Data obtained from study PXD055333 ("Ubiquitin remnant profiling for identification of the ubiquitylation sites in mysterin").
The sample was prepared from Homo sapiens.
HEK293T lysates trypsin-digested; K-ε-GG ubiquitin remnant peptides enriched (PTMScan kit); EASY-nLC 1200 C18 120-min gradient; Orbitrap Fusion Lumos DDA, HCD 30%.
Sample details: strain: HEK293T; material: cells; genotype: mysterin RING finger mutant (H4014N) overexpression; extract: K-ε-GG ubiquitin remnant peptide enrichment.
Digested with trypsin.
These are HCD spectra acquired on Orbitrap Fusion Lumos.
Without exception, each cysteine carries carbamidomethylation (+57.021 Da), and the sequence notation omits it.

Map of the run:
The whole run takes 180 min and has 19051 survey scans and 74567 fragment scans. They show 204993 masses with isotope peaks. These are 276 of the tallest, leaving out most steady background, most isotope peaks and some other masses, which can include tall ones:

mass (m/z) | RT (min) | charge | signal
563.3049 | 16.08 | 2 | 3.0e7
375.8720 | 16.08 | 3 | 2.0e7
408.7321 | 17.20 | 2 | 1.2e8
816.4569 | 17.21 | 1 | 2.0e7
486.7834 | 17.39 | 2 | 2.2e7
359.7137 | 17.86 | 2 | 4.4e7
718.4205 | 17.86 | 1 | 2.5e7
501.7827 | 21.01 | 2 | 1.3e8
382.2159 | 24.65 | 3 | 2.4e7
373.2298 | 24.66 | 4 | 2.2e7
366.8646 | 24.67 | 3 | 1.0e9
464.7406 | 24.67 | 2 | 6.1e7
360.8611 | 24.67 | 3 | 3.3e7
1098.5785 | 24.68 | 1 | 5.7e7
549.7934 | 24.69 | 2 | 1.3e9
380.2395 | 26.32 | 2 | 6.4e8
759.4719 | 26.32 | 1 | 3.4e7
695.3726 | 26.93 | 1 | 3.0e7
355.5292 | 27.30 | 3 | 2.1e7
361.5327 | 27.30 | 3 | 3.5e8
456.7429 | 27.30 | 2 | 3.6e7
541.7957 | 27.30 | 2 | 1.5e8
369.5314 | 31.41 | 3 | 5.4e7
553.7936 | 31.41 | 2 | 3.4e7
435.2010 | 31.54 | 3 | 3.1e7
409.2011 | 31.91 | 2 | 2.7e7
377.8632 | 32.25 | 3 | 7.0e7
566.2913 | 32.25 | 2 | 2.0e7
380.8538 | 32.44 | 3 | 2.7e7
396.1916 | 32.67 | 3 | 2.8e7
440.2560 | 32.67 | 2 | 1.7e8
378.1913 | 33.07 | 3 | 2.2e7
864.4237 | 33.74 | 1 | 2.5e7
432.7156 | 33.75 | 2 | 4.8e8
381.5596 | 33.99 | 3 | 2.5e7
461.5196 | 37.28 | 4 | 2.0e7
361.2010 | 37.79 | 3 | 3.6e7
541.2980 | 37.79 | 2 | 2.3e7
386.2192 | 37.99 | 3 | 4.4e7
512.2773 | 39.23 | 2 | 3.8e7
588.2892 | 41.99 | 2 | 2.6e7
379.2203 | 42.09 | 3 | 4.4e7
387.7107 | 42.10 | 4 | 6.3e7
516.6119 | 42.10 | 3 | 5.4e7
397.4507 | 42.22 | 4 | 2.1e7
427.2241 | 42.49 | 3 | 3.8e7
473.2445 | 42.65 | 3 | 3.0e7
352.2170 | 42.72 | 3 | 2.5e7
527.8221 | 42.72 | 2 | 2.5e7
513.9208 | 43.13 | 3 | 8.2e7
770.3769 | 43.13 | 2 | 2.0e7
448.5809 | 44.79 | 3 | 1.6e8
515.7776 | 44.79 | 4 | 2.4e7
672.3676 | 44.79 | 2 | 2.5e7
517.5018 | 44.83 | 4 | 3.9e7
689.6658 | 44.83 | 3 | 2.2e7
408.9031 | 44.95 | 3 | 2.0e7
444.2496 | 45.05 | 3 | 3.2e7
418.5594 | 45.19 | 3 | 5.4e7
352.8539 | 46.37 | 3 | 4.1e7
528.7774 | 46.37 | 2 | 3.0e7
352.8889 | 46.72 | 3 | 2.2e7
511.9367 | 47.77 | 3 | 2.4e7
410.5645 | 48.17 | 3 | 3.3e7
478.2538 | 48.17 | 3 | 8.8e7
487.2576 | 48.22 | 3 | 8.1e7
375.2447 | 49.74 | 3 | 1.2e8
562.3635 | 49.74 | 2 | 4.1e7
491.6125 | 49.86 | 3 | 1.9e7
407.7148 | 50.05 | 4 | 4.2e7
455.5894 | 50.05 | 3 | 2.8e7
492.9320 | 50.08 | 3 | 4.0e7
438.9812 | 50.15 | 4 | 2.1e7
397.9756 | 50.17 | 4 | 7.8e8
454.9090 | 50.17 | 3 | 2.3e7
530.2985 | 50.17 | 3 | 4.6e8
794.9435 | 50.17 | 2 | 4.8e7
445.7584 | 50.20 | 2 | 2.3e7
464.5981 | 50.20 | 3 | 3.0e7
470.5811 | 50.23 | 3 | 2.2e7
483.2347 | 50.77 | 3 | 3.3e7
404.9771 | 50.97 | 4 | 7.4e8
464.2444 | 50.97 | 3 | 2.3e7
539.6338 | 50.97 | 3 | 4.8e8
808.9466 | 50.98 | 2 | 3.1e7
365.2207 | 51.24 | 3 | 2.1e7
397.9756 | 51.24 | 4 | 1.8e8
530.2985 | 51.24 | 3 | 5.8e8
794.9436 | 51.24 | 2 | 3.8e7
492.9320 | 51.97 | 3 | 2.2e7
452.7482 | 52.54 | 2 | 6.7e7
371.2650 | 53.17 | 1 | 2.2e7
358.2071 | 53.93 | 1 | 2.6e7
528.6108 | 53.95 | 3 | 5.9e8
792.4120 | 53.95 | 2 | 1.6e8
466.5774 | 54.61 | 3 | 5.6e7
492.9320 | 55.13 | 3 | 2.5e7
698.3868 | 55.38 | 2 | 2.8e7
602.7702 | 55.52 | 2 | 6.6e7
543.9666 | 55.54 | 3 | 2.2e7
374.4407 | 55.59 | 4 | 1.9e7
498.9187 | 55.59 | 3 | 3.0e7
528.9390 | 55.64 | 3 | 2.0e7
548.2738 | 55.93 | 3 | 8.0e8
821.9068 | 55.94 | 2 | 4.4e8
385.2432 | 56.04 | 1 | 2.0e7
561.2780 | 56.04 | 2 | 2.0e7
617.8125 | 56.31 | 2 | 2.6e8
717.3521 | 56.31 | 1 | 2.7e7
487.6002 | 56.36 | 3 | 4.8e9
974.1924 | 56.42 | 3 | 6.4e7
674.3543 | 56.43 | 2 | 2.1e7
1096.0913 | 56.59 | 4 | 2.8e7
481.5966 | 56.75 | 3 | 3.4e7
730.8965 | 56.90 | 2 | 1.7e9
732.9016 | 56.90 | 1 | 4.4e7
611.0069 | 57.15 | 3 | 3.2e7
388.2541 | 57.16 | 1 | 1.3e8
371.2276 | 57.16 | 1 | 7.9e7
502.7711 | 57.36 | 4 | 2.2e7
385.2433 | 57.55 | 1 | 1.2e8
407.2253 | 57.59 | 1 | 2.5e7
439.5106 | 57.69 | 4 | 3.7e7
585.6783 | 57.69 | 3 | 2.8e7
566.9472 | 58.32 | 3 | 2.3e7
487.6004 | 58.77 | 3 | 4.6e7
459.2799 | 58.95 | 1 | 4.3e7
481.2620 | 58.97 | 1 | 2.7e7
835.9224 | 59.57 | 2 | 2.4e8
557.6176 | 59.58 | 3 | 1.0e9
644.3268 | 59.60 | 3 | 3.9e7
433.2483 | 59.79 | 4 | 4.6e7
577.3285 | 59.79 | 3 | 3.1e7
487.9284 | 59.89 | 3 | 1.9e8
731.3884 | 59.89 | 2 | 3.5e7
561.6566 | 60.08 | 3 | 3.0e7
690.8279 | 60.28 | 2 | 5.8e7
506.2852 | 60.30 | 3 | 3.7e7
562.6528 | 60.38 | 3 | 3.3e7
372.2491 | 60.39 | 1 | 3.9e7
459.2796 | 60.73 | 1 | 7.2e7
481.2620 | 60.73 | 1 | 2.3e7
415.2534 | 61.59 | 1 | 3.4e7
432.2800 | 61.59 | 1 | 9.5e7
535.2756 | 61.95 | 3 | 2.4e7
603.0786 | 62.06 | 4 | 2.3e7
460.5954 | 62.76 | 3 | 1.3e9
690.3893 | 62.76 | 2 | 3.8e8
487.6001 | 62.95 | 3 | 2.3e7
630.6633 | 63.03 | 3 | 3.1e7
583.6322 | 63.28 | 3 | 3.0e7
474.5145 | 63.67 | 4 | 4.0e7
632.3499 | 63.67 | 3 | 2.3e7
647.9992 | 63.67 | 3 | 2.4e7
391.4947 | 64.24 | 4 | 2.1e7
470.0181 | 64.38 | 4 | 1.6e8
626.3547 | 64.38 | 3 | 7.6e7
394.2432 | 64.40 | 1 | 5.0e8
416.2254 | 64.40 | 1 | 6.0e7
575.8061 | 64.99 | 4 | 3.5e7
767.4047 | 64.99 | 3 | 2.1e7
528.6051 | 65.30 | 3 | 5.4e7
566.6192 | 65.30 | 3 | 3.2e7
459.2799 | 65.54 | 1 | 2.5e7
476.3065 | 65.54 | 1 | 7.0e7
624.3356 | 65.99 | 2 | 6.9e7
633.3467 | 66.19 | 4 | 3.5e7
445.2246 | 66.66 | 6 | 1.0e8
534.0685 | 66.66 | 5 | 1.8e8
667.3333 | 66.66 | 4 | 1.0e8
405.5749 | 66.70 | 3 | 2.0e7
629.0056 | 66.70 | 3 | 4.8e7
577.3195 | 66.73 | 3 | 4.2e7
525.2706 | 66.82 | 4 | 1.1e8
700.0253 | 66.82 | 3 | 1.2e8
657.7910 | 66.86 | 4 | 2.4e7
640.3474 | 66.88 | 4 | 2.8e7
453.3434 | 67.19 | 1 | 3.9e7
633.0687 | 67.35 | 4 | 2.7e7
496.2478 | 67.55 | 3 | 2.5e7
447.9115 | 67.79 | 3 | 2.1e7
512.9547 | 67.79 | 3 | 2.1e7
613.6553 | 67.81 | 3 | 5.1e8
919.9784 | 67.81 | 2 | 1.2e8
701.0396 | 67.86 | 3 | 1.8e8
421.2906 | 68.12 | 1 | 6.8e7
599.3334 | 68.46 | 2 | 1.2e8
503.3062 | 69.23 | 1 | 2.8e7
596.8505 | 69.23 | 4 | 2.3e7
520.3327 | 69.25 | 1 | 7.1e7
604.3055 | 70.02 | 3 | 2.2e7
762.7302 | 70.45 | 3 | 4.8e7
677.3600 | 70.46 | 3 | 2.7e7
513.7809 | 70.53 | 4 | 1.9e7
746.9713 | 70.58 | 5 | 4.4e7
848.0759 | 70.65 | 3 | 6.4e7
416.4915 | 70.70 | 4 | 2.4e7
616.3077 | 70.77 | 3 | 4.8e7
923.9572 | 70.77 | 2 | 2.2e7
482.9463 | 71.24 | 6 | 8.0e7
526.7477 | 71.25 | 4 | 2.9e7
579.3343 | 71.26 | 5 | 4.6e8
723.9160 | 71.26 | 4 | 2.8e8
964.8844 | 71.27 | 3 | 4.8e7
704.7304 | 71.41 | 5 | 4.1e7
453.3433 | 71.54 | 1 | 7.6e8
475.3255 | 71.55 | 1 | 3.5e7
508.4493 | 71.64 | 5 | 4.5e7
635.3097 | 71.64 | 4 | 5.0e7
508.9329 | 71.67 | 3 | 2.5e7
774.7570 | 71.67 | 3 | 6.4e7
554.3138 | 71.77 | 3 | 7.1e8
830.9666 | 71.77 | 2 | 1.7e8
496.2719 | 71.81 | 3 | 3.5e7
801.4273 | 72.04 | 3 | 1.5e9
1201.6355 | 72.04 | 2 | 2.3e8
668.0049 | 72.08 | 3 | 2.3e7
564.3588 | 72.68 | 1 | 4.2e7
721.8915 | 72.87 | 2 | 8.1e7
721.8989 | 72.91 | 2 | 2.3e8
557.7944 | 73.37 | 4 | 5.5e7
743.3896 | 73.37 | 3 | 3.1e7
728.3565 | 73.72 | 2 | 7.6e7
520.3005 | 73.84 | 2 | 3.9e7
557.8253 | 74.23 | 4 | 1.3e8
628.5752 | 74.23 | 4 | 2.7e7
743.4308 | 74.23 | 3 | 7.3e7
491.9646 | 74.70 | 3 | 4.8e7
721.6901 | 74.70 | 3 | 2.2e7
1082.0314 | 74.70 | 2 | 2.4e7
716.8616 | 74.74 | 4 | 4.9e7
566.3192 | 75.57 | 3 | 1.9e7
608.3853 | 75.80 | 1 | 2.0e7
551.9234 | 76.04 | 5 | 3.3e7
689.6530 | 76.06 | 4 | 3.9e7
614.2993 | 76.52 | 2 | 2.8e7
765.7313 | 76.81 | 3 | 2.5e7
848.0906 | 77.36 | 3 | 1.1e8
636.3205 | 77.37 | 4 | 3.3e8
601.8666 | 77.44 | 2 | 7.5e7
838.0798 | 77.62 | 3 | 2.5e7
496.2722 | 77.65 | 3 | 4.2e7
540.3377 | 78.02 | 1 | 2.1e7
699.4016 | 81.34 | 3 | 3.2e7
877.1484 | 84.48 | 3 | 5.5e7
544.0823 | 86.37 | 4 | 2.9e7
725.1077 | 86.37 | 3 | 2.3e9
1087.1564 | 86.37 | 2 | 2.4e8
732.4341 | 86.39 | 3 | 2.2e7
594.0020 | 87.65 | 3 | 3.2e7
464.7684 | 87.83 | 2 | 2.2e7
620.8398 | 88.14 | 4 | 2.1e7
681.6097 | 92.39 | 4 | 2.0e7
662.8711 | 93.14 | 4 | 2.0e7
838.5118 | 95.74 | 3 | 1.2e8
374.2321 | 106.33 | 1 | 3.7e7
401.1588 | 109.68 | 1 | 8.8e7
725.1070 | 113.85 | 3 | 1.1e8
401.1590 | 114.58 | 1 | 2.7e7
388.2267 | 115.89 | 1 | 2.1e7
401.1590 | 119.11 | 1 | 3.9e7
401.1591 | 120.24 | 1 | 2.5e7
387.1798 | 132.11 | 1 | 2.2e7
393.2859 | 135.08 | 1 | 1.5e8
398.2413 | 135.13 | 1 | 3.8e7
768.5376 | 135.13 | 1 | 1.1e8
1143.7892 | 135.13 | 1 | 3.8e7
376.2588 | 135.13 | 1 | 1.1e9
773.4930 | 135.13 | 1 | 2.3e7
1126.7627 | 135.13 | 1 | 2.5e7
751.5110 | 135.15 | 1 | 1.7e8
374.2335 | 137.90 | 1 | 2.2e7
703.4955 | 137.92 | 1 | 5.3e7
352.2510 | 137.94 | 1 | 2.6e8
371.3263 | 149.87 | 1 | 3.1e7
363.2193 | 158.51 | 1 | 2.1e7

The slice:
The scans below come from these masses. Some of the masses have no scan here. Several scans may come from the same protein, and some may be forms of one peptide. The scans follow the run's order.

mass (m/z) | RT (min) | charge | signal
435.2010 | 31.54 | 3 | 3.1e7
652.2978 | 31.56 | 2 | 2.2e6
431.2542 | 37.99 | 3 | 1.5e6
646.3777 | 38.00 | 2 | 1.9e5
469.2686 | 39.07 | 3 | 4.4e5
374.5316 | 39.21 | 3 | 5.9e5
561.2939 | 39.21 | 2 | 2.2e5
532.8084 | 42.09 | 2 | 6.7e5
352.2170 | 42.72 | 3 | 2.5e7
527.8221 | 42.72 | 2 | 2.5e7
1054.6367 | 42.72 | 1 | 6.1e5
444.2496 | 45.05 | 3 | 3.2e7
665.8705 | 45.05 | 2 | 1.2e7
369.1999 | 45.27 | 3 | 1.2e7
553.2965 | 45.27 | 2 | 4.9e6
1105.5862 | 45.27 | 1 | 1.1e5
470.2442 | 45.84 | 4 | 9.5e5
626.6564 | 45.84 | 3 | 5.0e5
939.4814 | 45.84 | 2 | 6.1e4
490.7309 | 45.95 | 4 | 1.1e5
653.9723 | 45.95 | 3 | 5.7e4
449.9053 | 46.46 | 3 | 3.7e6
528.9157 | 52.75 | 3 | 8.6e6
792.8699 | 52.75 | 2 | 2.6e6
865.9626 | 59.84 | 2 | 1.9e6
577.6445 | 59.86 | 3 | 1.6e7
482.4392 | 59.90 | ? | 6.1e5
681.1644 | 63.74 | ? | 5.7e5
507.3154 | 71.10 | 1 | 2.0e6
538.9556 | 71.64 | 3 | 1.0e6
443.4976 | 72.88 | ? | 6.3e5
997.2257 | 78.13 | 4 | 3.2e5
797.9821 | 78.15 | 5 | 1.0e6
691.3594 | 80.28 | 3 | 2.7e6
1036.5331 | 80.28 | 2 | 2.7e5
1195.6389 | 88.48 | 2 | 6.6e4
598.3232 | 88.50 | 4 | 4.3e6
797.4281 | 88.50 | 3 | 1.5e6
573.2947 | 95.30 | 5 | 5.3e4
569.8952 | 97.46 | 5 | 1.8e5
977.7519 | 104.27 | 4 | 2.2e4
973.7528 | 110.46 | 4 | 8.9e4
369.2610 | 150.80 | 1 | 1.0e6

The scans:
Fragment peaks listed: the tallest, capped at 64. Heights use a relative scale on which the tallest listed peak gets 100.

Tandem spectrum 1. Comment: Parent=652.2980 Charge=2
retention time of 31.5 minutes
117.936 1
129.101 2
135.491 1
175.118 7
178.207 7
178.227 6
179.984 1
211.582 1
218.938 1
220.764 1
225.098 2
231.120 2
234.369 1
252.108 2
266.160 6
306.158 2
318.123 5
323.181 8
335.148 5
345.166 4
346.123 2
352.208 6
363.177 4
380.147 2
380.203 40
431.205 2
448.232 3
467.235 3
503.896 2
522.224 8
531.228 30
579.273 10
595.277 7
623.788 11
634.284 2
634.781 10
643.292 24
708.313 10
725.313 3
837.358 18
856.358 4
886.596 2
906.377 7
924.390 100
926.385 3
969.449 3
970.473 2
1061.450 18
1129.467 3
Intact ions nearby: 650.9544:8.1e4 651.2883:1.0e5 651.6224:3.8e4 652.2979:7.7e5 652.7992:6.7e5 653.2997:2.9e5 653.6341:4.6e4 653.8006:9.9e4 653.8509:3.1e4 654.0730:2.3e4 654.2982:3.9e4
Assigned peaks: 175.118 y1, 335.148 y2, 448.232 y3, 579.273 y4, 708.313 y5, 837.358 y6, 924.390 y7, 1061.450 y8, 531.228 y8(2+), 380.203 b2, 467.235 b3, 725.313 b5, 856.358 b6, 969.449 b7, 1129.467 b8, 318.123 y2-17, 431.205 y3-17, 906.377 y7-18, 522.224 y8-18(2+), 363.177 b2-17, 352.208 a2, 643.292 prec-18(2+), 225.098 int. HS, 346.123 int. SEE
Sequences that fit:
- K(gg)HSEEMICR	99%
Source protein: E3 ubiquitin-protein ligase RNF213 (RNF213, Q63HN8)

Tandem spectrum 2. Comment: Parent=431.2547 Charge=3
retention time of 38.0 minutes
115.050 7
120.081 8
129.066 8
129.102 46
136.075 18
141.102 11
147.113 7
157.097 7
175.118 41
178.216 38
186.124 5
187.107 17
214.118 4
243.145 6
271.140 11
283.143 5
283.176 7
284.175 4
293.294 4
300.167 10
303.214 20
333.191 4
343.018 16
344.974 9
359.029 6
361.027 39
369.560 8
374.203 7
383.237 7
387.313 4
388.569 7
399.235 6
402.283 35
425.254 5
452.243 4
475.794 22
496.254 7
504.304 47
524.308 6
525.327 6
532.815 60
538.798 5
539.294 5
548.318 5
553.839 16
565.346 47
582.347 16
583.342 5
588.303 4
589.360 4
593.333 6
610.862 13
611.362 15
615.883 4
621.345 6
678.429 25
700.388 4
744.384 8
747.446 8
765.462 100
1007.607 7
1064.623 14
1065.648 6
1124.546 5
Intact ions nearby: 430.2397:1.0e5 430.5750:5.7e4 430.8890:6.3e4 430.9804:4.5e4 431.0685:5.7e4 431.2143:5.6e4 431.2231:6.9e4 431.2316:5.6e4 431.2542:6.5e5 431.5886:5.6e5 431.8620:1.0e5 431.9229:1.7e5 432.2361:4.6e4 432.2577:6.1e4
Assigned peaks: 175.118 y1, 303.214 y2, 402.283 y3, 565.346 y4, 283.176 y4(2+), 678.429 y5, 765.462 y6, 383.237 y6(2+), 1007.607 y7, 504.304 y7(2+), 1064.623 y8, 532.815 y8(2+), 582.347 y9(2+), 388.569 y9(3+), 610.862 y10(2+), 129.066 b2, 548.318 y4-17, 747.446 y6-18, 425.254 prec-18(3+), 129.102 int. GV-28, 157.097 int. GV, 214.118 int. GVG, 300.167 int. GK(gg), 399.235 int. VGK(gg), 136.075 imm. Y, 611.362 y10(2+) iso1
Sequences that fit:
- AGVGK(gg)SLYVKR	99%
Source protein: E3 ubiquitin-protein ligase RNF213 (RNF213, Q63HN8)

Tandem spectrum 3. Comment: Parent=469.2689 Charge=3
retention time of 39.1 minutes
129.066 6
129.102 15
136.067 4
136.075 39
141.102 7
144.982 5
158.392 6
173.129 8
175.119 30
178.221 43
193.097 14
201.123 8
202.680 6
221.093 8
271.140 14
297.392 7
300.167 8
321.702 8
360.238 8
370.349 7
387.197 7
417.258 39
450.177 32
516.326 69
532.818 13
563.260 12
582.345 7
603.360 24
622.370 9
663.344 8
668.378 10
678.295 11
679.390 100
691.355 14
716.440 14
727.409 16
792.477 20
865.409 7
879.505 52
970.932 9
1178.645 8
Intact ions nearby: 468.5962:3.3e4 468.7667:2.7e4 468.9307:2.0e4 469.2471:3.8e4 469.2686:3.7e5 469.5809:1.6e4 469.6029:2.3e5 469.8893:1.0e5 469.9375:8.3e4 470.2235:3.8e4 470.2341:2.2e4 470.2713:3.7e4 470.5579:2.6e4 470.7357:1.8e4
Compared with scan 2, the neutral mass is about 114.04 Da heavier. Shared peaks include that scan's b2 and y1. Shifted by that mass: scan 2's y2 to 417.258, y3 to 516.326, y4 to 679.390, y5 to 792.477, y6 to 879.505.
Assigned peaks: 175.119 y1, 417.258 y2, 516.326 y3, 679.390 y4, 792.477 y5, 879.505 y6, 129.066 b2, 727.409 b7, 173.129 int. SL-28, 201.123 int. SL, 300.167 int. GK(gg), 387.197 int. GK(gg)S, 136.075 imm. Y
Sequences that fit:
- AGVGK(gg)SLYVK(gg)R	55%
- another sequence or form	45%
Source protein: E3 ubiquitin-protein ligase RNF213 (RNF213, Q63HN8), if the peptide is right

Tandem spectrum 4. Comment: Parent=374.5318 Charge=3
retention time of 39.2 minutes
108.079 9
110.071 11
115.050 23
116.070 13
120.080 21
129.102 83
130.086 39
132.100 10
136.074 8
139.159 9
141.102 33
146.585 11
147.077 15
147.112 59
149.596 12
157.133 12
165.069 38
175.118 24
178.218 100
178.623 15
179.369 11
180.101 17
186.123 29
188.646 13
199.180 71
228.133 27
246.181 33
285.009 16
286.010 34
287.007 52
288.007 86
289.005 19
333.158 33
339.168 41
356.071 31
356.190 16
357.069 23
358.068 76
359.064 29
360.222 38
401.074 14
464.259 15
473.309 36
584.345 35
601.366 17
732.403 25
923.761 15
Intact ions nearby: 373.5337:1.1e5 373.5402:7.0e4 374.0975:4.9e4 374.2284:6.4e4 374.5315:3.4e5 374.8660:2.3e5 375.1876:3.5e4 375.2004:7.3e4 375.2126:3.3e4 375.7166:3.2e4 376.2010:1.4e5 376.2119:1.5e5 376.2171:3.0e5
Assigned peaks: 147.112 y1, 246.181 y2, 360.222 y3, 473.309 y4, 601.366 y5, 732.403 y6, 129.102 y1-18, 130.086 y1-17, 584.345 y5-17, 356.190 int. QLN
Sequences that fit:
- M(ox)K(gg)MQLNVK	90%
- MK(gg)M(ox)QLNVK	5%
The doubt is over which residue is modified.
Source protein: E3 ubiquitin-protein ligase RNF213 (RNF213, Q63HN8)

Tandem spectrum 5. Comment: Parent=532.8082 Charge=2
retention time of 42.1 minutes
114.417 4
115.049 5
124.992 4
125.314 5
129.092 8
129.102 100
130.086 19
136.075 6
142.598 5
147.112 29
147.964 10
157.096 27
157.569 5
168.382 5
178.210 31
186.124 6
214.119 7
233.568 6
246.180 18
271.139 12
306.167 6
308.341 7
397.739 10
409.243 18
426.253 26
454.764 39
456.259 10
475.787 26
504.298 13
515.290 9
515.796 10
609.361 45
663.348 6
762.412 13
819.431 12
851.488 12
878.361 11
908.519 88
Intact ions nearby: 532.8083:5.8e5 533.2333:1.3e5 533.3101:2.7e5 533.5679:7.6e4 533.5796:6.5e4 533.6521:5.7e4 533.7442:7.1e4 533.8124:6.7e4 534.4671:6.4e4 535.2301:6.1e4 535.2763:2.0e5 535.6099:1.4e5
Assigned peaks: 147.112 y1, 246.180 y2, 409.243 y3, 609.361 y5, 851.488 y6, 426.253 y6(2+), 908.519 y7, 454.764 y7(2+), 504.298 y8(2+), 157.096 b2, 214.119 b3, 456.259 b4, 819.431 b7, 130.086 y1-17, 129.102 a2, 186.124 a3, 136.075 imm. Y
Sequences that fit:
- GVGK(gg)SLYVK	99%
Source protein: E3 ubiquitin-protein ligase RNF213 (RNF213, Q63HN8)

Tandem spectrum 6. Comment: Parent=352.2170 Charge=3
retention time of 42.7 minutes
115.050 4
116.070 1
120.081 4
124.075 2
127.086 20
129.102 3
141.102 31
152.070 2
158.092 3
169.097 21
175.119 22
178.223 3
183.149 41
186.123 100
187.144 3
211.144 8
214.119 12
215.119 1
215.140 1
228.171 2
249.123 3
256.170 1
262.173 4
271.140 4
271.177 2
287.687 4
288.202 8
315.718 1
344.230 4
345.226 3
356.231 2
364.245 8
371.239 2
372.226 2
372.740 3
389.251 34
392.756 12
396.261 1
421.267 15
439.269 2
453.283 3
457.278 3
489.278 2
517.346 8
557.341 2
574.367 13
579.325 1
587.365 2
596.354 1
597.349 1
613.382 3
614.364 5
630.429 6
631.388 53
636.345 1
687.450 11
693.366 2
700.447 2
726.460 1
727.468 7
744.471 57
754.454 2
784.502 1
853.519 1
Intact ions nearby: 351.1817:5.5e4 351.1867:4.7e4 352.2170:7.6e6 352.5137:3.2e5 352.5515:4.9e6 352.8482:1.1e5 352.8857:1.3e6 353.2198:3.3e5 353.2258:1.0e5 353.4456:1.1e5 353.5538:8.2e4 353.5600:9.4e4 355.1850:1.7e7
Assigned peaks: 175.119 y1, 288.202 y2, 389.251 y3, 631.388 y4, 744.471 y5, 372.740 y5(2+), 421.267 y6(2+), 214.119 b2, 158.092 y1-17, 271.177 y2-17, 371.239 y3-18, 372.226 y3-17, 613.382 y4-18, 614.364 y4-17, 726.460 y5-18, 186.123 a2, 183.149 int. PL-28, 187.144 int. TI-28, 211.144 int. PL, 215.140 int. TI, 356.231 int. LK(gg), 439.269 int. LK(gg)T-18, 453.283 int. PLK(gg), 457.278 int. LK(gg)T
Sequences that fit:
- NVPLK(gg)TIR	99%
Source protein: E3 ubiquitin-protein ligase RNF213 (RNF213, Q63HN8)

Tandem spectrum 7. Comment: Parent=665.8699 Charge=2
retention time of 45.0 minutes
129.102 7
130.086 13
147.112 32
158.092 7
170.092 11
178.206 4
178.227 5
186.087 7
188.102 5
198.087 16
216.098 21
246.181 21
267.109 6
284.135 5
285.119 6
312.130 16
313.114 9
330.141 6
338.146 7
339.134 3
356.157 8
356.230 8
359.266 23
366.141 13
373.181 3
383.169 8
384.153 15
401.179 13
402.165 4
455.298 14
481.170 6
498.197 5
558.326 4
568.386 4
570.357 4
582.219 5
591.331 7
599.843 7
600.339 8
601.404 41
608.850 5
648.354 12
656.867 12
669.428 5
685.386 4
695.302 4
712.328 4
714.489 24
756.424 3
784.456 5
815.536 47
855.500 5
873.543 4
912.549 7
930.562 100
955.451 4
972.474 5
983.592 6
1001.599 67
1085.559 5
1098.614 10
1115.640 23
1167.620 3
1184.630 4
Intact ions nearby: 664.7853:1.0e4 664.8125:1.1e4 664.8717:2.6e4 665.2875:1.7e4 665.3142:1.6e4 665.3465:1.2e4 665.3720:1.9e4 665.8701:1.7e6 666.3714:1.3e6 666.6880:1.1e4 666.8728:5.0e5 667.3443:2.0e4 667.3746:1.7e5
Assigned peaks: 147.112 y1, 246.181 y2, 359.266 y3, 601.404 y4, 714.489 y5, 815.536 y6, 930.562 y7, 1001.599 y8, 1115.640 y9, 558.326 y9(2+), 608.850 y10(2+), 216.098 b3, 330.141 b4, 401.179 b5, 972.474 b9, 1085.559 b10, 1184.630 b11, 129.102 y1-18, 130.086 y1-17, 912.549 y7-18, 983.592 y8-18, 1098.614 y9-17, 599.843 y10-18(2+), 600.339 y10-17(2+), 198.087 b3-18, 312.130 b4-18, 313.114 b4-17, 383.169 b5-18, 384.153 b5-17, 498.197 b6-18, 712.328 b8-18, 955.451 b9-17, 188.102 a3, 373.181 a5, 656.867 prec-18(2+), 158.092 int. NA-28, 186.087 int. NA, 356.230 int. IK(gg), 402.165 int. TNAD, 455.298 int. K(gg)LV, 568.386 int. IK(gg)LV
Sequences that fit:
- GGTNADTIK(gg)LVK	99%
Source protein: E3 ubiquitin-protein ligase RNF213 (RNF213, Q63HN8)

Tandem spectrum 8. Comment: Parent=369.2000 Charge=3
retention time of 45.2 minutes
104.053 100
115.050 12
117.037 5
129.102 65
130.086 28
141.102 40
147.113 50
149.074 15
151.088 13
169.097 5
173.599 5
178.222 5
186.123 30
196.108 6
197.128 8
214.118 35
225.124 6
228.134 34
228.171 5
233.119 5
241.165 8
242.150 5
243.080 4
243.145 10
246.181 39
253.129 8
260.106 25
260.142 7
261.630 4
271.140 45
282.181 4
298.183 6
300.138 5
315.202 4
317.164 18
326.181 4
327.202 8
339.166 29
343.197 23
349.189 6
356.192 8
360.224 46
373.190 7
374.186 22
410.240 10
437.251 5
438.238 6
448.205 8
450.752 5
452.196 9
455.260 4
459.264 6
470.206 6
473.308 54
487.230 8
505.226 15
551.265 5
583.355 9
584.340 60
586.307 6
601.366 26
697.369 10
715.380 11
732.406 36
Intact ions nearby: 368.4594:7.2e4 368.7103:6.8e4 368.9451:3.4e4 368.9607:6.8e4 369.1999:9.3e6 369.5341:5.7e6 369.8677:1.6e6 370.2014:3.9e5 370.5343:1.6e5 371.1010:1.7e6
Compared with scan 4, the neutral mass is about 16.00 Da lighter. The peaks in common include scan 4's y1, y2, y3, y4, y5 and y6.
Assigned peaks: 147.113 y1, 246.181 y2, 360.224 y3, 473.308 y4, 601.366 y5, 732.406 y6, 374.186 b2, 505.226 b3, 129.102 y1-18, 130.086 y1-17, 228.171 y2-18, 343.197 y3-17, 584.340 y5-17, 715.380 y6-17, 186.123 int. NV-28, 214.118 int. NV, 228.134 int. LN, 242.150 int. QL, 260.106 int. MQ, 327.202 int. LNV, 356.192 int. QLN, 373.190 int. MQL, 455.260 int. QLNV, 487.230 int. MQLN, 104.053 imm. M
Sequences that fit:
- MK(gg)MQLNVK	99%
Source protein: E3 ubiquitin-protein ligase RNF213 (RNF213, Q63HN8)

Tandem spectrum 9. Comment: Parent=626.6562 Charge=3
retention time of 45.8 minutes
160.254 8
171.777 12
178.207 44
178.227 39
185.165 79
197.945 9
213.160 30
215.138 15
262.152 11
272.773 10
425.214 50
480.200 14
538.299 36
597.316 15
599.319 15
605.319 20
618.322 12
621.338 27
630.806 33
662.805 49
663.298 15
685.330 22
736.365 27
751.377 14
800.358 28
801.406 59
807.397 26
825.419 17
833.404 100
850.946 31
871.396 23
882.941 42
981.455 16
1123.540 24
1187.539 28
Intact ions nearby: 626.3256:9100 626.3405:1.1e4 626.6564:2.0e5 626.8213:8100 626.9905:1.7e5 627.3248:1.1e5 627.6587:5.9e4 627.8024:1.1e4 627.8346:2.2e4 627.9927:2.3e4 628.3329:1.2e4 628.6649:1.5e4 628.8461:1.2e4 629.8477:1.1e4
Assigned peaks: 262.152 y2, 425.214 y3, 538.299 y4, 685.330 y5, 800.358 y6, 871.396 y7, 1187.539 y11, 662.805 y12(2+), 833.404 y14(2+), 882.941 y15(2+), 213.160 b2, 597.316 b11(2+), 621.338 y5-64, 736.365 y6-64, 807.397 y7-64, 1123.540 y11-64, 630.806 y12-64(2+), 801.406 y14-64(2+), 185.165 a2, 605.319 prec-64(3+)
Sequences that fit:
- LVK(gg)VHGGTTADM(ox)IYSR	99%
Source protein: E3 ubiquitin-protein ligase RNF213 (RNF213, Q63HN8)

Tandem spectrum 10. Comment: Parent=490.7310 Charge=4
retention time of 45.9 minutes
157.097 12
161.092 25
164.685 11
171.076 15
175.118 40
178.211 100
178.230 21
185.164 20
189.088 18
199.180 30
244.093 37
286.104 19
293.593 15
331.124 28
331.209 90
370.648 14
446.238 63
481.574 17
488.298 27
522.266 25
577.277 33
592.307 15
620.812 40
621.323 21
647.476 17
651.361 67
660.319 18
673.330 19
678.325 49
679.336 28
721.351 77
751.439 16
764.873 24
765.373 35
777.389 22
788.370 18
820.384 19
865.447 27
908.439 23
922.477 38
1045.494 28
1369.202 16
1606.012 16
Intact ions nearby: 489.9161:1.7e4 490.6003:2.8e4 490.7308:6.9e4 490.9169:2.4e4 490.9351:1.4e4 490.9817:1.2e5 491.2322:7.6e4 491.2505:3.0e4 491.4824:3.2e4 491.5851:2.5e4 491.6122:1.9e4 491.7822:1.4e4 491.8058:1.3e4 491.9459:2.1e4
Assigned peaks: 175.118 y1, 331.209 y3, 446.238 y4, 577.277 y5, 678.325 y6, 777.389 y7, 908.439 y8, 1045.494 y9, 721.351 y12(2+), 764.873 y13(2+), 189.088 b2, 660.319 y6-18, 820.384 y14-17(2+), 171.076 b2-18, 286.104 b3-18, 161.092 a2, 157.097 int. GV, 244.093 int. DQ, 331.124 int. SDQ, 765.373 y13(2+) iso1
Sequences that fit:
- TSDQSPGK(gg)HMVTMDGVR	99%
Source protein: E3 ubiquitin-protein ligase RNF213 (RNF213, Q63HN8)

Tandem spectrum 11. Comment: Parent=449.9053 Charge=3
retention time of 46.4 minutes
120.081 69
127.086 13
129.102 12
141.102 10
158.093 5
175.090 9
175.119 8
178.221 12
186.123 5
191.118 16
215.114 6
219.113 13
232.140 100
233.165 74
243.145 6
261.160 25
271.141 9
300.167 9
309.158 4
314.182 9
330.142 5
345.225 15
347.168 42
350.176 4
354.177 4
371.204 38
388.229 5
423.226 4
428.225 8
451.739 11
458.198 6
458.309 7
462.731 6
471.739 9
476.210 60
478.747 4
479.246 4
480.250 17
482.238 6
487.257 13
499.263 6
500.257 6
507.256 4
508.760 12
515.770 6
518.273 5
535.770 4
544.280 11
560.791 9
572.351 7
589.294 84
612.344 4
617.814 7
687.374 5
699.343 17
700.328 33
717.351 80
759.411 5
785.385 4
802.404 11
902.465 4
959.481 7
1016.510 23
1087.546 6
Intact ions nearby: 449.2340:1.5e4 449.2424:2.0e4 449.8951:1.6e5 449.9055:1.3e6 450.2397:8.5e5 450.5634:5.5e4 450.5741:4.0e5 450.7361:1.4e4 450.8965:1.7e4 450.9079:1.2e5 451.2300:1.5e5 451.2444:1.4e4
Assigned peaks: 175.119 y1, 232.140 y2, 347.168 y3, 476.210 y4, 589.294 y5, 158.093 y1-17, 215.114 y2-17, 330.142 y3-17, 458.198 y4-18
Sequences that fit:
- SLKETVTLEDGR	75%
- another sequence or form	25%

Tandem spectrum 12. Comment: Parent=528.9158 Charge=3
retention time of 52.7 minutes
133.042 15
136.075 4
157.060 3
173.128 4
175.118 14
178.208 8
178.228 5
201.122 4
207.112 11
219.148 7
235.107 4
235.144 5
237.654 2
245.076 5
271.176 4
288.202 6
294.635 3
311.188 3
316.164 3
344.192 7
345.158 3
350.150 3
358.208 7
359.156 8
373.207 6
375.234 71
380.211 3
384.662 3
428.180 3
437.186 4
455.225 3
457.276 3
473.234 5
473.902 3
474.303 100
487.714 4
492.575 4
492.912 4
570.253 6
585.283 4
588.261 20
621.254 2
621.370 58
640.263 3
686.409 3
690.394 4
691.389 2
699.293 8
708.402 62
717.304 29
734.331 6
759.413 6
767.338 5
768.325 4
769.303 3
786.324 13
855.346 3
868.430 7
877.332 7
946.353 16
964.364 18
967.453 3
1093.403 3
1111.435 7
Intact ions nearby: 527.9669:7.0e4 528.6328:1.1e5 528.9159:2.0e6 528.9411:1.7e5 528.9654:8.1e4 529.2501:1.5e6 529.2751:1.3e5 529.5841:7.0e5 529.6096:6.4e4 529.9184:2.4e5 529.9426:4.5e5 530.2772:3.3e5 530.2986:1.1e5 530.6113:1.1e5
Assigned peaks: 175.118 y1, 288.202 y2, 375.234 y3, 474.303 y4, 237.654 y4(2+), 621.370 y5, 311.188 y5(2+), 708.402 y6, 868.430 y7, 344.192 b2, 473.234 b3, 588.261 b4, 294.635 b4(2+), 717.304 b5, 359.156 b5(2+), 877.332 b6, 964.364 b7, 1111.435 b8, 271.176 y2-17, 358.208 y3-17, 457.276 y4-17, 690.394 y6-18, 455.225 b3-18, 570.253 b4-18, 699.293 b5-18, 350.150 b5-18(2+), 946.353 b7-18, 640.263 b10-18(2+), 173.128 int. SL-28, 201.122 int. SL, 207.112 int. SF-28, 235.107 int. SF, 245.076 int. ED, 133.042 imm. C(cam)
Sequences that fit:
- K(gg)TEDECSFVSLR	99%
Source protein: E3 ubiquitin-protein ligase RNF213 (RNF213, Q63HN8)

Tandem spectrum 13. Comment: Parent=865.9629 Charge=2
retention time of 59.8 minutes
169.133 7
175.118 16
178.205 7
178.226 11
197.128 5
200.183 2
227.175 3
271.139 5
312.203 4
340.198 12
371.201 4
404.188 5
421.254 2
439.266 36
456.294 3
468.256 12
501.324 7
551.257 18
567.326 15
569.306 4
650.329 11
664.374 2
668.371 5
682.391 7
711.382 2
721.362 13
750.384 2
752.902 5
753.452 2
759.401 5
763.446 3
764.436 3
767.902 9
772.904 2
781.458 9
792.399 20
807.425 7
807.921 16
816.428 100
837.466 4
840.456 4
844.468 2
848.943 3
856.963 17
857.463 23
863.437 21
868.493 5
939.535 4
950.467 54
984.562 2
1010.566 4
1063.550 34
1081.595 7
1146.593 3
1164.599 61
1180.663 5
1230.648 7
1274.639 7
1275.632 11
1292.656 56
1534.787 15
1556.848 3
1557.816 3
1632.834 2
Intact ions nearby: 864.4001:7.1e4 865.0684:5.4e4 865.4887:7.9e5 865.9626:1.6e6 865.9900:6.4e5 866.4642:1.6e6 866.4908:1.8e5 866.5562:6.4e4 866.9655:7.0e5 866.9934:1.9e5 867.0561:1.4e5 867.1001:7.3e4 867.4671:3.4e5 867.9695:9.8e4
Assigned peaks: 175.118 y1, 404.188 y3, 551.257 y4, 650.329 y5, 721.362 y6, 792.399 y7, 863.437 y8, 950.467 y9, 1063.550 y10, 1164.599 y11, 1292.656 y12, 1534.787 y13, 767.902 y13(2+), 816.428 y14(2+), 197.128 b2, 439.266 b3, 567.326 b4, 668.371 b5, 781.458 b6, 868.493 b7, 939.535 b8, 1010.566 b9, 1081.595 b10, 1180.663 b11, 664.374 b12(2+), 1146.593 y11-18, 1274.639 y12-18, 1275.632 y12-17, 807.425 y14-18(2+), 807.921 y14-17(2+), 421.254 b3-18, 763.446 b6-18, 764.436 b6-17, 169.133 a2, 856.963 prec-18(2+), 312.203 int. PK(gg)-28, 340.198 int. PK(gg), 371.201 int. K(gg)Q, 468.256 int. PK(gg)Q, 569.306 int. PK(gg)QT, 682.391 int. PK(gg)QTL, 857.463 prec-18(2+) iso1
Sequences that fit:
- VPK(gg)QTLSAAAVFNDR	99%
Source protein: E3 ubiquitin-protein ligase RNF213 (RNF213, Q63HN8)

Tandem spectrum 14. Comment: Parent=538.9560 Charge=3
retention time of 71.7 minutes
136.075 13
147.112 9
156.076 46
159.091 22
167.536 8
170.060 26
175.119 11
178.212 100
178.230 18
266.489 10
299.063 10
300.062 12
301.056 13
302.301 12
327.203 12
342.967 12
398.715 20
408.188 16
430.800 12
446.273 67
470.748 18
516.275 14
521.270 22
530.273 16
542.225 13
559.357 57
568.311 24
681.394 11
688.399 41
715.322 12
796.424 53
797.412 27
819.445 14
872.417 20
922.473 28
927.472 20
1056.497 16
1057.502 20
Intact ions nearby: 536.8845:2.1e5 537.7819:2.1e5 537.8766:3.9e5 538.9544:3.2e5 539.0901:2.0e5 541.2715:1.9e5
Assigned peaks: 175.119 y1, 446.273 y4, 559.357 y5, 688.399 y6, 819.445 y7, 568.311 b4, 681.394 b5, 796.424 b6, 398.715 b6(2+), 927.472 b7, 1056.497 b8, 1057.502 b8 iso1
Sequences that fit:
- PK(gg)EVIDMELSALR	99%
Source protein: E3 ubiquitin-protein ligase RNF213 (RNF213, Q63HN8)

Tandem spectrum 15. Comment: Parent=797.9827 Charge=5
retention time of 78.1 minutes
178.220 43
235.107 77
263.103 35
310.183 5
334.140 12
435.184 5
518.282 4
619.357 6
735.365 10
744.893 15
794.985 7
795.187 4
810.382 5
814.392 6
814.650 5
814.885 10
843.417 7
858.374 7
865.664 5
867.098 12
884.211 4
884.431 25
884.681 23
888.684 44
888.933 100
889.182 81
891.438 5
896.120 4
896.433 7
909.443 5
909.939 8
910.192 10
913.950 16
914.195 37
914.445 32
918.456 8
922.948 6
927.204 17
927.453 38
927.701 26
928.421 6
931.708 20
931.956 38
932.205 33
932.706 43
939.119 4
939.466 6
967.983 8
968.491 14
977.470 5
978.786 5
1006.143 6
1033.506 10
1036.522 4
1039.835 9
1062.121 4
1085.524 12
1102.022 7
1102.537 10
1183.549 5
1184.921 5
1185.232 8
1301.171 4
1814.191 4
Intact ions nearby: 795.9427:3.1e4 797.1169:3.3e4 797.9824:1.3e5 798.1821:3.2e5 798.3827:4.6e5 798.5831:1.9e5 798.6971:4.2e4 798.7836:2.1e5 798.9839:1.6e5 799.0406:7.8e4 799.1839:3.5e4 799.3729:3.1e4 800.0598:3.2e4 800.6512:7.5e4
Assigned peaks: 619.357 y5, 310.183 y5(2+), 744.893 y13(2+), 918.456 y16(2+), 967.983 y17(2+), 1033.506 y18(2+), 1102.022 y19(2+), 867.098 y22(3+), 896.120 y23(3+), 1006.143 y26(3+), 1039.835 y27(3+), 1085.524 y28(3+), 263.103 b2, 334.140 b3, 435.184 b4, 909.443 y16-18(2+), 909.939 y16-17(2+), 1183.549 b21-17(2+), 235.107 a2, 968.491 y17(2+) iso1
Sequences that fit:
- DFATPSLHTSDQSPGK(gg)HMVTMDGVREEDLAPFSLR	90%
Source protein: E3 ubiquitin-protein ligase RNF213 (RNF213, Q63HN8)

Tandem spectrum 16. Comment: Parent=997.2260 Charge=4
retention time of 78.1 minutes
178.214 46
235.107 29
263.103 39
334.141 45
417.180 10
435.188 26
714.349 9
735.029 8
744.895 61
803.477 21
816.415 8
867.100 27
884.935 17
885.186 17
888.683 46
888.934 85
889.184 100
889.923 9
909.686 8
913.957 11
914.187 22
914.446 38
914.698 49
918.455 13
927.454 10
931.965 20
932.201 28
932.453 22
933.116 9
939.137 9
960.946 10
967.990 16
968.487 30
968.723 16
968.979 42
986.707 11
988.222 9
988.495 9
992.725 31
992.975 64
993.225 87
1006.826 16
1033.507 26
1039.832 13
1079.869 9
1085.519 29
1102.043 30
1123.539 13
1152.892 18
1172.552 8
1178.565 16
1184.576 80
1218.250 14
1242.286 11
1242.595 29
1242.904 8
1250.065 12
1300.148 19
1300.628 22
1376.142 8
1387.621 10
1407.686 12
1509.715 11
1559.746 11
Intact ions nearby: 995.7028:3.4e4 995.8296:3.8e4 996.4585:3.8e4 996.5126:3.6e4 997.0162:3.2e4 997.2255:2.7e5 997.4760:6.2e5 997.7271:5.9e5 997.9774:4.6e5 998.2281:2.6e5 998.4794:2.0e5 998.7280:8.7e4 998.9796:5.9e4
The same neutral mass as scan 15, in a different charge state and at about the same time. Shared peaks include scan 15's y13(2+), y16(2+), y17(2+), y18(2+), y19(2+), y22(3+), y27(3+) and y28(3+).
Assigned peaks: 803.477 y7, 744.895 y13(2+), 918.455 y16(2+), 967.990 y17(2+), 1033.507 y18(2+), 1102.043 y19(2+), 735.029 y19(3+), 1300.148 y22(2+), 867.100 y22(3+), 1407.686 y24(2+), 1039.832 y27(3+), 1085.519 y28(3+), 1184.576 y31(3+), 1218.250 y32(3+), 263.103 b2, 334.141 b3, 435.188 b4, 1387.621 b13, 960.946 b17(2+), 417.180 b4-18, 714.349 b7-18, 235.107 a2, 992.725 prec-18(4+), 992.975 prec-17(4+), 968.487 y17(2+) iso1, 993.225 prec-17(4+) iso1
Sequences that fit:
- DFATPSLHTSDQSPGK(gg)HMVTMDGVREEDLAPFSLR	90%
Source protein: E3 ubiquitin-protein ligase RNF213 (RNF213, Q63HN8)

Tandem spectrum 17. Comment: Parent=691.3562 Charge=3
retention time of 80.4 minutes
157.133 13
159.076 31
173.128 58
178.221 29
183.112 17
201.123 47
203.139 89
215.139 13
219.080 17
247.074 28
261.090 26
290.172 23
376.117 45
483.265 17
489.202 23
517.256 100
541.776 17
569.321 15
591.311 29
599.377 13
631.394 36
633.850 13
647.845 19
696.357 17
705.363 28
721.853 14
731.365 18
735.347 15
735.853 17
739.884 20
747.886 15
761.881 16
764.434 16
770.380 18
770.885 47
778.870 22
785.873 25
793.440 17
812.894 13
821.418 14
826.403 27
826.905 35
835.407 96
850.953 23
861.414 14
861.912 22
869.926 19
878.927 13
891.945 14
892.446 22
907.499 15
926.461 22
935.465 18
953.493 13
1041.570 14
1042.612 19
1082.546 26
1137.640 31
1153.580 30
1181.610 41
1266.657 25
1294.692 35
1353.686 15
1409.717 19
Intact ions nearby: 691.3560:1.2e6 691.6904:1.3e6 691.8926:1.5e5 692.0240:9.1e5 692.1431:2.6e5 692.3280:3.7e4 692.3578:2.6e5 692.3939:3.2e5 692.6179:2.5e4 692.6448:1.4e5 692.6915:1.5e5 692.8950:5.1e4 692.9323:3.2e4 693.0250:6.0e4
Assigned peaks: 203.139 y2, 290.172 y3, 201.123 b2, 517.256 b4, 953.493 b7, 1082.546 b8, 541.776 b8(2+), 1181.610 b9, 591.311 b9(2+), 1294.692 b10, 647.845 b10(2+), 1409.717 b11, 705.363 b11(2+), 770.885 b12(2+), 835.407 b13(2+), 891.945 b14(2+), 935.465 b15(2+), 183.112 b2-18, 696.357 b11-18(2+), 761.881 b12-18(2+), 826.403 b13-18(2+), 826.905 b13-17(2+), 926.461 b15-18(2+), 173.128 a2, 159.076 int. SA, 219.080 int. DM-28, 247.074 int. DM, 261.090 int. ME, 376.117 int. DME, 489.202 int. IDME, 892.446 b14(2+) iso1
Sequences that fit:
- VTCRPPK(gg)EVIDMELSAL	99%
Source protein: E3 ubiquitin-protein ligase RNF213 (RNF213, Q63HN8)

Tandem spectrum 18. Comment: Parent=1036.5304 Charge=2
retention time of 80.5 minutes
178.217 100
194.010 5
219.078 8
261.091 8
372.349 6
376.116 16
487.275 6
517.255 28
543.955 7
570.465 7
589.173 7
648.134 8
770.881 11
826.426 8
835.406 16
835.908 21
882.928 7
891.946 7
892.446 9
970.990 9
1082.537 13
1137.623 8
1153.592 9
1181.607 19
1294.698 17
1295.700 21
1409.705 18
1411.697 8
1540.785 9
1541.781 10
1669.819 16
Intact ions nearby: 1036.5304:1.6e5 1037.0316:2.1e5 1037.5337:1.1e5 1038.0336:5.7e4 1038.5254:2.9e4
The same neutral mass as scan 17, at another charge and at about the same time. The peaks in common include that scan's b4, b8, b9, b10, b11, b12(2+), b13(2+) and b14(2+).
Assigned peaks: 517.255 b4, 1082.537 b8, 1181.607 b9, 1294.698 b10, 1409.705 b11, 1540.785 b12, 770.881 b12(2+), 1669.819 b13, 835.406 b13(2+), 891.946 b14(2+), 970.990 b16(2+), 882.928 b14-18(2+), 376.116 int. DME, 835.908 b13(2+) iso1, 892.446 b14(2+) iso1, 1295.700 b10 iso1, 1541.781 b12 iso1
Sequences that fit:
- VTCRPPK(gg)EVIDMELSAL	99%
Source protein: E3 ubiquitin-protein ligase RNF213 (RNF213, Q63HN8)

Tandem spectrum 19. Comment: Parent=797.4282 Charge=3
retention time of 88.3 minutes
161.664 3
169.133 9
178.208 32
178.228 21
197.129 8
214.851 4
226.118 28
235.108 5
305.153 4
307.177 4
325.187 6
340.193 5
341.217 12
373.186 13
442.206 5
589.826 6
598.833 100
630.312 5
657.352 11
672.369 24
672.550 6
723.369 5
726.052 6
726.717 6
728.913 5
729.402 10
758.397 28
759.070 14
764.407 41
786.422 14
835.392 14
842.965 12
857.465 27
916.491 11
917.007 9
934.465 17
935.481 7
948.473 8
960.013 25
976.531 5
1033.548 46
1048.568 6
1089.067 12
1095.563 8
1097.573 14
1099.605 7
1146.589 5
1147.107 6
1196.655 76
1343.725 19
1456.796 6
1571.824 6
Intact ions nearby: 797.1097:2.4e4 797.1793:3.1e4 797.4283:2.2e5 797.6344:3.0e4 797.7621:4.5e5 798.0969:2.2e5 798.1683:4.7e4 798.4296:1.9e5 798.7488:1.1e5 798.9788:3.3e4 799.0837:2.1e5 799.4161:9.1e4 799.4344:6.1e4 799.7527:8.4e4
Assigned peaks: 341.217 y3, 657.352 y5, 758.397 y6, 857.465 y7, 1099.605 y8, 1196.655 y9, 598.833 y9(2+), 1343.725 y10, 672.369 y10(2+), 1456.796 y11, 728.913 y11(2+), 1571.824 y12, 786.422 y12(2+), 842.965 y13(2+), 916.491 y14(2+), 960.013 y15(2+), 1033.548 y16(2+), 1097.573 y17(2+), 764.407 y18(3+), 197.129 b2, 325.187 b3, 934.465 b8, 589.826 y9-18(2+), 1089.067 y17-17(2+), 307.177 b3-18, 169.133 a2, 226.118 int. PQ, 235.108 int. FS, 373.186 int. PQF
Sequences that fit:
- VPQFSFLDIFPK(gg)VTCRPPK	99%
Source protein: E3 ubiquitin-protein ligase RNF213 (RNF213, Q63HN8)

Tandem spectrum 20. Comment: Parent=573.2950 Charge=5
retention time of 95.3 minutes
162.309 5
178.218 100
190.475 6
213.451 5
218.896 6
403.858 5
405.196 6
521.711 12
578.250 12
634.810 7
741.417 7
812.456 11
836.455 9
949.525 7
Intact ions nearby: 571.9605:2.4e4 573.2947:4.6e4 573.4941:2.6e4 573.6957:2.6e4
Assigned peaks: 836.455 y7, 949.525 y8, 521.711 b8(2+), 578.250 b9(2+), 634.810 b10(2+)
Sequences that fit:
- WFHEHSAM(ox)LLAQLNAFLSK(gg)SSVSK isolated at M+1	55%
- WFHEHSAM(ox)LLAQLNAFLSKSSVSK(gg) isolated at M+1	5%
- another sequence or form	40%
The doubt is over which residue is modified.
Source protein: E3 ubiquitin-protein ligase RNF213 (RNF213, Q63HN8), if the peptide is right

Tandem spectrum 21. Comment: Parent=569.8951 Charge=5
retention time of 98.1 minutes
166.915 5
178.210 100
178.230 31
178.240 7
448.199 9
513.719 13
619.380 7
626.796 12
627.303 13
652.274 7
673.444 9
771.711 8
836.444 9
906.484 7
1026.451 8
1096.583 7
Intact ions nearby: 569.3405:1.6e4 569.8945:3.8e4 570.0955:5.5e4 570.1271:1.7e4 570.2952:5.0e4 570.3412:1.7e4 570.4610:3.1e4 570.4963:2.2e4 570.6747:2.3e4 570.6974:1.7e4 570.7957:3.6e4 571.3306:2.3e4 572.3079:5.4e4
Assigned peaks: 836.444 y7, 1096.583 y9, 448.199 b7(2+), 513.719 b8(2+), 626.796 b10(2+), 627.303 b10(2+) iso1
Sequences that fit:
- WFHEHSAMLLAQLNAFLSK(gg)SSVSK	55%
- another sequence or form	45%
Source protein: E3 ubiquitin-protein ligase RNF213 (RNF213, Q63HN8), if the peptide is right

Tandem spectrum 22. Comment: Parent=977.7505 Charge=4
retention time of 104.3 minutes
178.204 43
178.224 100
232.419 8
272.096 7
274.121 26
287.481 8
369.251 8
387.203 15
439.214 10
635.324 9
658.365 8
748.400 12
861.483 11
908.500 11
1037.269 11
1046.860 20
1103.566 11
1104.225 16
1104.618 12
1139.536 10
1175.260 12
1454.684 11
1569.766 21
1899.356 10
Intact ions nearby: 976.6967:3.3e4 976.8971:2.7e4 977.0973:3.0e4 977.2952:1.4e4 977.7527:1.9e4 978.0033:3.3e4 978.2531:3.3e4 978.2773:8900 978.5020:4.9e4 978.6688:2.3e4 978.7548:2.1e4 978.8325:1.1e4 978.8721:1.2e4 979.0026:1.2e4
Assigned peaks: 635.324 y5, 748.400 y6, 861.483 y7, 274.121 b2, 387.203 b3, 658.365 b6
Sequences that fit:
- LCLTLGIPQATDPDKTYELTTDNMLK(gg)ILAIEM(ox)R	30%
- LCLTLGIPQATDPDK(gg)TYELTTDNMLKILAIEM(ox)R	25%
- another sequence or form	45%
The doubt is over which residue is modified.
Source protein: E3 ubiquitin-protein ligase RNF213 (RNF213, Q63HN8), if the peptide is right

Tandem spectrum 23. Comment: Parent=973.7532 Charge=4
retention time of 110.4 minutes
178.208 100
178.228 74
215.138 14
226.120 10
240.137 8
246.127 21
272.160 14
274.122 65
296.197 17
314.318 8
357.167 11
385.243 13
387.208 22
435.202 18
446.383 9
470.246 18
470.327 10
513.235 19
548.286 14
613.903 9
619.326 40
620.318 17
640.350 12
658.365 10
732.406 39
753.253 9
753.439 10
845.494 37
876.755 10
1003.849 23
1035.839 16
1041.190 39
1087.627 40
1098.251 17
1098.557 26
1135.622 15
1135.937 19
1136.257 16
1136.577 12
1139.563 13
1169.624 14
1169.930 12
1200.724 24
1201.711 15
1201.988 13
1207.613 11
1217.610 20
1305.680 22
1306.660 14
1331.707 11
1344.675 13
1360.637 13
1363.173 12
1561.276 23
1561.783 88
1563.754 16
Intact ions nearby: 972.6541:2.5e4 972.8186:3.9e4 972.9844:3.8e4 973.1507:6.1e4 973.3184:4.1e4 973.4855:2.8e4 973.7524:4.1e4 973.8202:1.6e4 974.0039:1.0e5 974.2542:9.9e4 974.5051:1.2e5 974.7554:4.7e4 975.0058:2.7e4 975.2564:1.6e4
Assigned peaks: 435.202 y3, 548.286 y4, 619.326 y5, 732.406 y6, 845.494 y7, 1087.627 y8, 1200.724 y9, 1561.276 y26(2+), 1041.190 y26(3+), 274.122 b2, 387.208 b3, 658.365 b6, 470.246 b4-18, 640.350 b6-18, 753.439 b7-18, 246.127 a2, 272.160 int. TLG, 385.243 int. LTLG
Sequences that fit:
- LCLTLGIPQATDPDKTYELTTDNMLK(gg)ILAIEMR	90%
Source protein: E3 ubiquitin-protein ligase RNF213 (RNF213, Q63HN8)

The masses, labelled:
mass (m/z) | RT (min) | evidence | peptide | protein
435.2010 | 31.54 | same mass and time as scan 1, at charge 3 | K(gg)HSEEMICR | RNF213
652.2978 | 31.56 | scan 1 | K(gg)HSEEMICR | RNF213
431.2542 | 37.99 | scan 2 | AGVGK(gg)SLYVKR | RNF213
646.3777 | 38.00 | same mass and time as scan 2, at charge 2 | AGVGK(gg)SLYVKR | RNF213
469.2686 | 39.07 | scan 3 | AGVGK(gg)SLYVK(gg)R (uncertain) | RNF213, if the peptide is right
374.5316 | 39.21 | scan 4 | M(ox)K(gg)MQLNVK (site uncertain) | RNF213
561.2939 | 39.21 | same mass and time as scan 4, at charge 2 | M(ox)K(gg)MQLNVK (site uncertain) | RNF213
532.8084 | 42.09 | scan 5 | GVGK(gg)SLYVK | RNF213
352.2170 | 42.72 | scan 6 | NVPLK(gg)TIR | RNF213
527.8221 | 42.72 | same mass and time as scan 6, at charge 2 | NVPLK(gg)TIR | RNF213
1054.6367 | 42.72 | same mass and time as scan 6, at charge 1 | NVPLK(gg)TIR | RNF213
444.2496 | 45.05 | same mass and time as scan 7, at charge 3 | GGTNADTIK(gg)LVK | RNF213
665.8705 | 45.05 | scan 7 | GGTNADTIK(gg)LVK | RNF213
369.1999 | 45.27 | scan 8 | MK(gg)MQLNVK | RNF213
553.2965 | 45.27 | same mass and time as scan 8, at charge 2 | MK(gg)MQLNVK | RNF213
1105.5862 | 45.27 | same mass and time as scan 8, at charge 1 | MK(gg)MQLNVK | RNF213
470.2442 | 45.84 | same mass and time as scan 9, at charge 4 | LVK(gg)VHGGTTADM(ox)IYSR | RNF213
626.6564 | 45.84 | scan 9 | LVK(gg)VHGGTTADM(ox)IYSR | RNF213
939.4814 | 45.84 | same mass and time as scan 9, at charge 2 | LVK(gg)VHGGTTADM(ox)IYSR | RNF213
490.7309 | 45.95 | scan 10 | TSDQSPGK(gg)HMVTMDGVR | RNF213
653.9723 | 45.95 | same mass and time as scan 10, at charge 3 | TSDQSPGK(gg)HMVTMDGVR | RNF213
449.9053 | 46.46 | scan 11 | SLKETVTLEDGR (uncertain) | -
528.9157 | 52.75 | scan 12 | K(gg)TEDECSFVSLR | RNF213
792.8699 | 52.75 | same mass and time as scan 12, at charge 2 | K(gg)TEDECSFVSLR | RNF213
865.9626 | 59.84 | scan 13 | VPK(gg)QTLSAAAVFNDR | RNF213
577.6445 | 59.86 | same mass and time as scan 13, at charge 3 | VPK(gg)QTLSAAAVFNDR | RNF213
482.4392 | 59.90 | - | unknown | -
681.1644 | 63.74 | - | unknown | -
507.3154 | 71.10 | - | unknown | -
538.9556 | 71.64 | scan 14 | PK(gg)EVIDMELSALR | RNF213
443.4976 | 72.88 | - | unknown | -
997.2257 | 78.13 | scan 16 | DFATPSLHTSDQSPGK(gg)HMVTMDGVREEDLAPFSLR | RNF213
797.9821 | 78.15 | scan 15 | DFATPSLHTSDQSPGK(gg)HMVTMDGVREEDLAPFSLR | RNF213
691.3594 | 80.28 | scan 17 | VTCRPPK(gg)EVIDMELSAL | RNF213
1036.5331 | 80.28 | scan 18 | VTCRPPK(gg)EVIDMELSAL | RNF213
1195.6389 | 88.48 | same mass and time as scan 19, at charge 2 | VPQFSFLDIFPK(gg)VTCRPPK | RNF213
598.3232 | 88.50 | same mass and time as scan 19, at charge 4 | VPQFSFLDIFPK(gg)VTCRPPK | RNF213
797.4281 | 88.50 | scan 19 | VPQFSFLDIFPK(gg)VTCRPPK | RNF213
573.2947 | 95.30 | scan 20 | WFHEHSAM(ox)LLAQLNAFLSK(gg)SSVSK isolated at M+1 (uncertain) | RNF213, if the peptide is right
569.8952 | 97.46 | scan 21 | WFHEHSAMLLAQLNAFLSK(gg)SSVSK (uncertain) | RNF213, if the peptide is right
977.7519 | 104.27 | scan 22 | LCLTLGIPQATDPDKTYELTTDNMLK(gg)ILAIEM(ox)R (only a guess) | RNF213, if the peptide is right
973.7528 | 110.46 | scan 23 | LCLTLGIPQATDPDKTYELTTDNMLK(gg)ILAIEMR | RNF213
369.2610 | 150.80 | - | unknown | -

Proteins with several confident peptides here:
- Scans 1, 2, 4, 5, 6, 7, 8, 9, 10, 12, 13, 14, 15, 16, 17, 18, 19 and 23: 15 peptides of E3 ubiquitin-protein ligase RNF213 (RNF213, Q63HN8). These scans cover residues 1969-1983, 1994-2004, 2009-2024, 2118-2147, 2261-2295, 2377-2409, 2439-2463, 2529-2537 and 2628-2639 of its 5207 residues. Scans 3, 20, 21 and 22 may belong here too.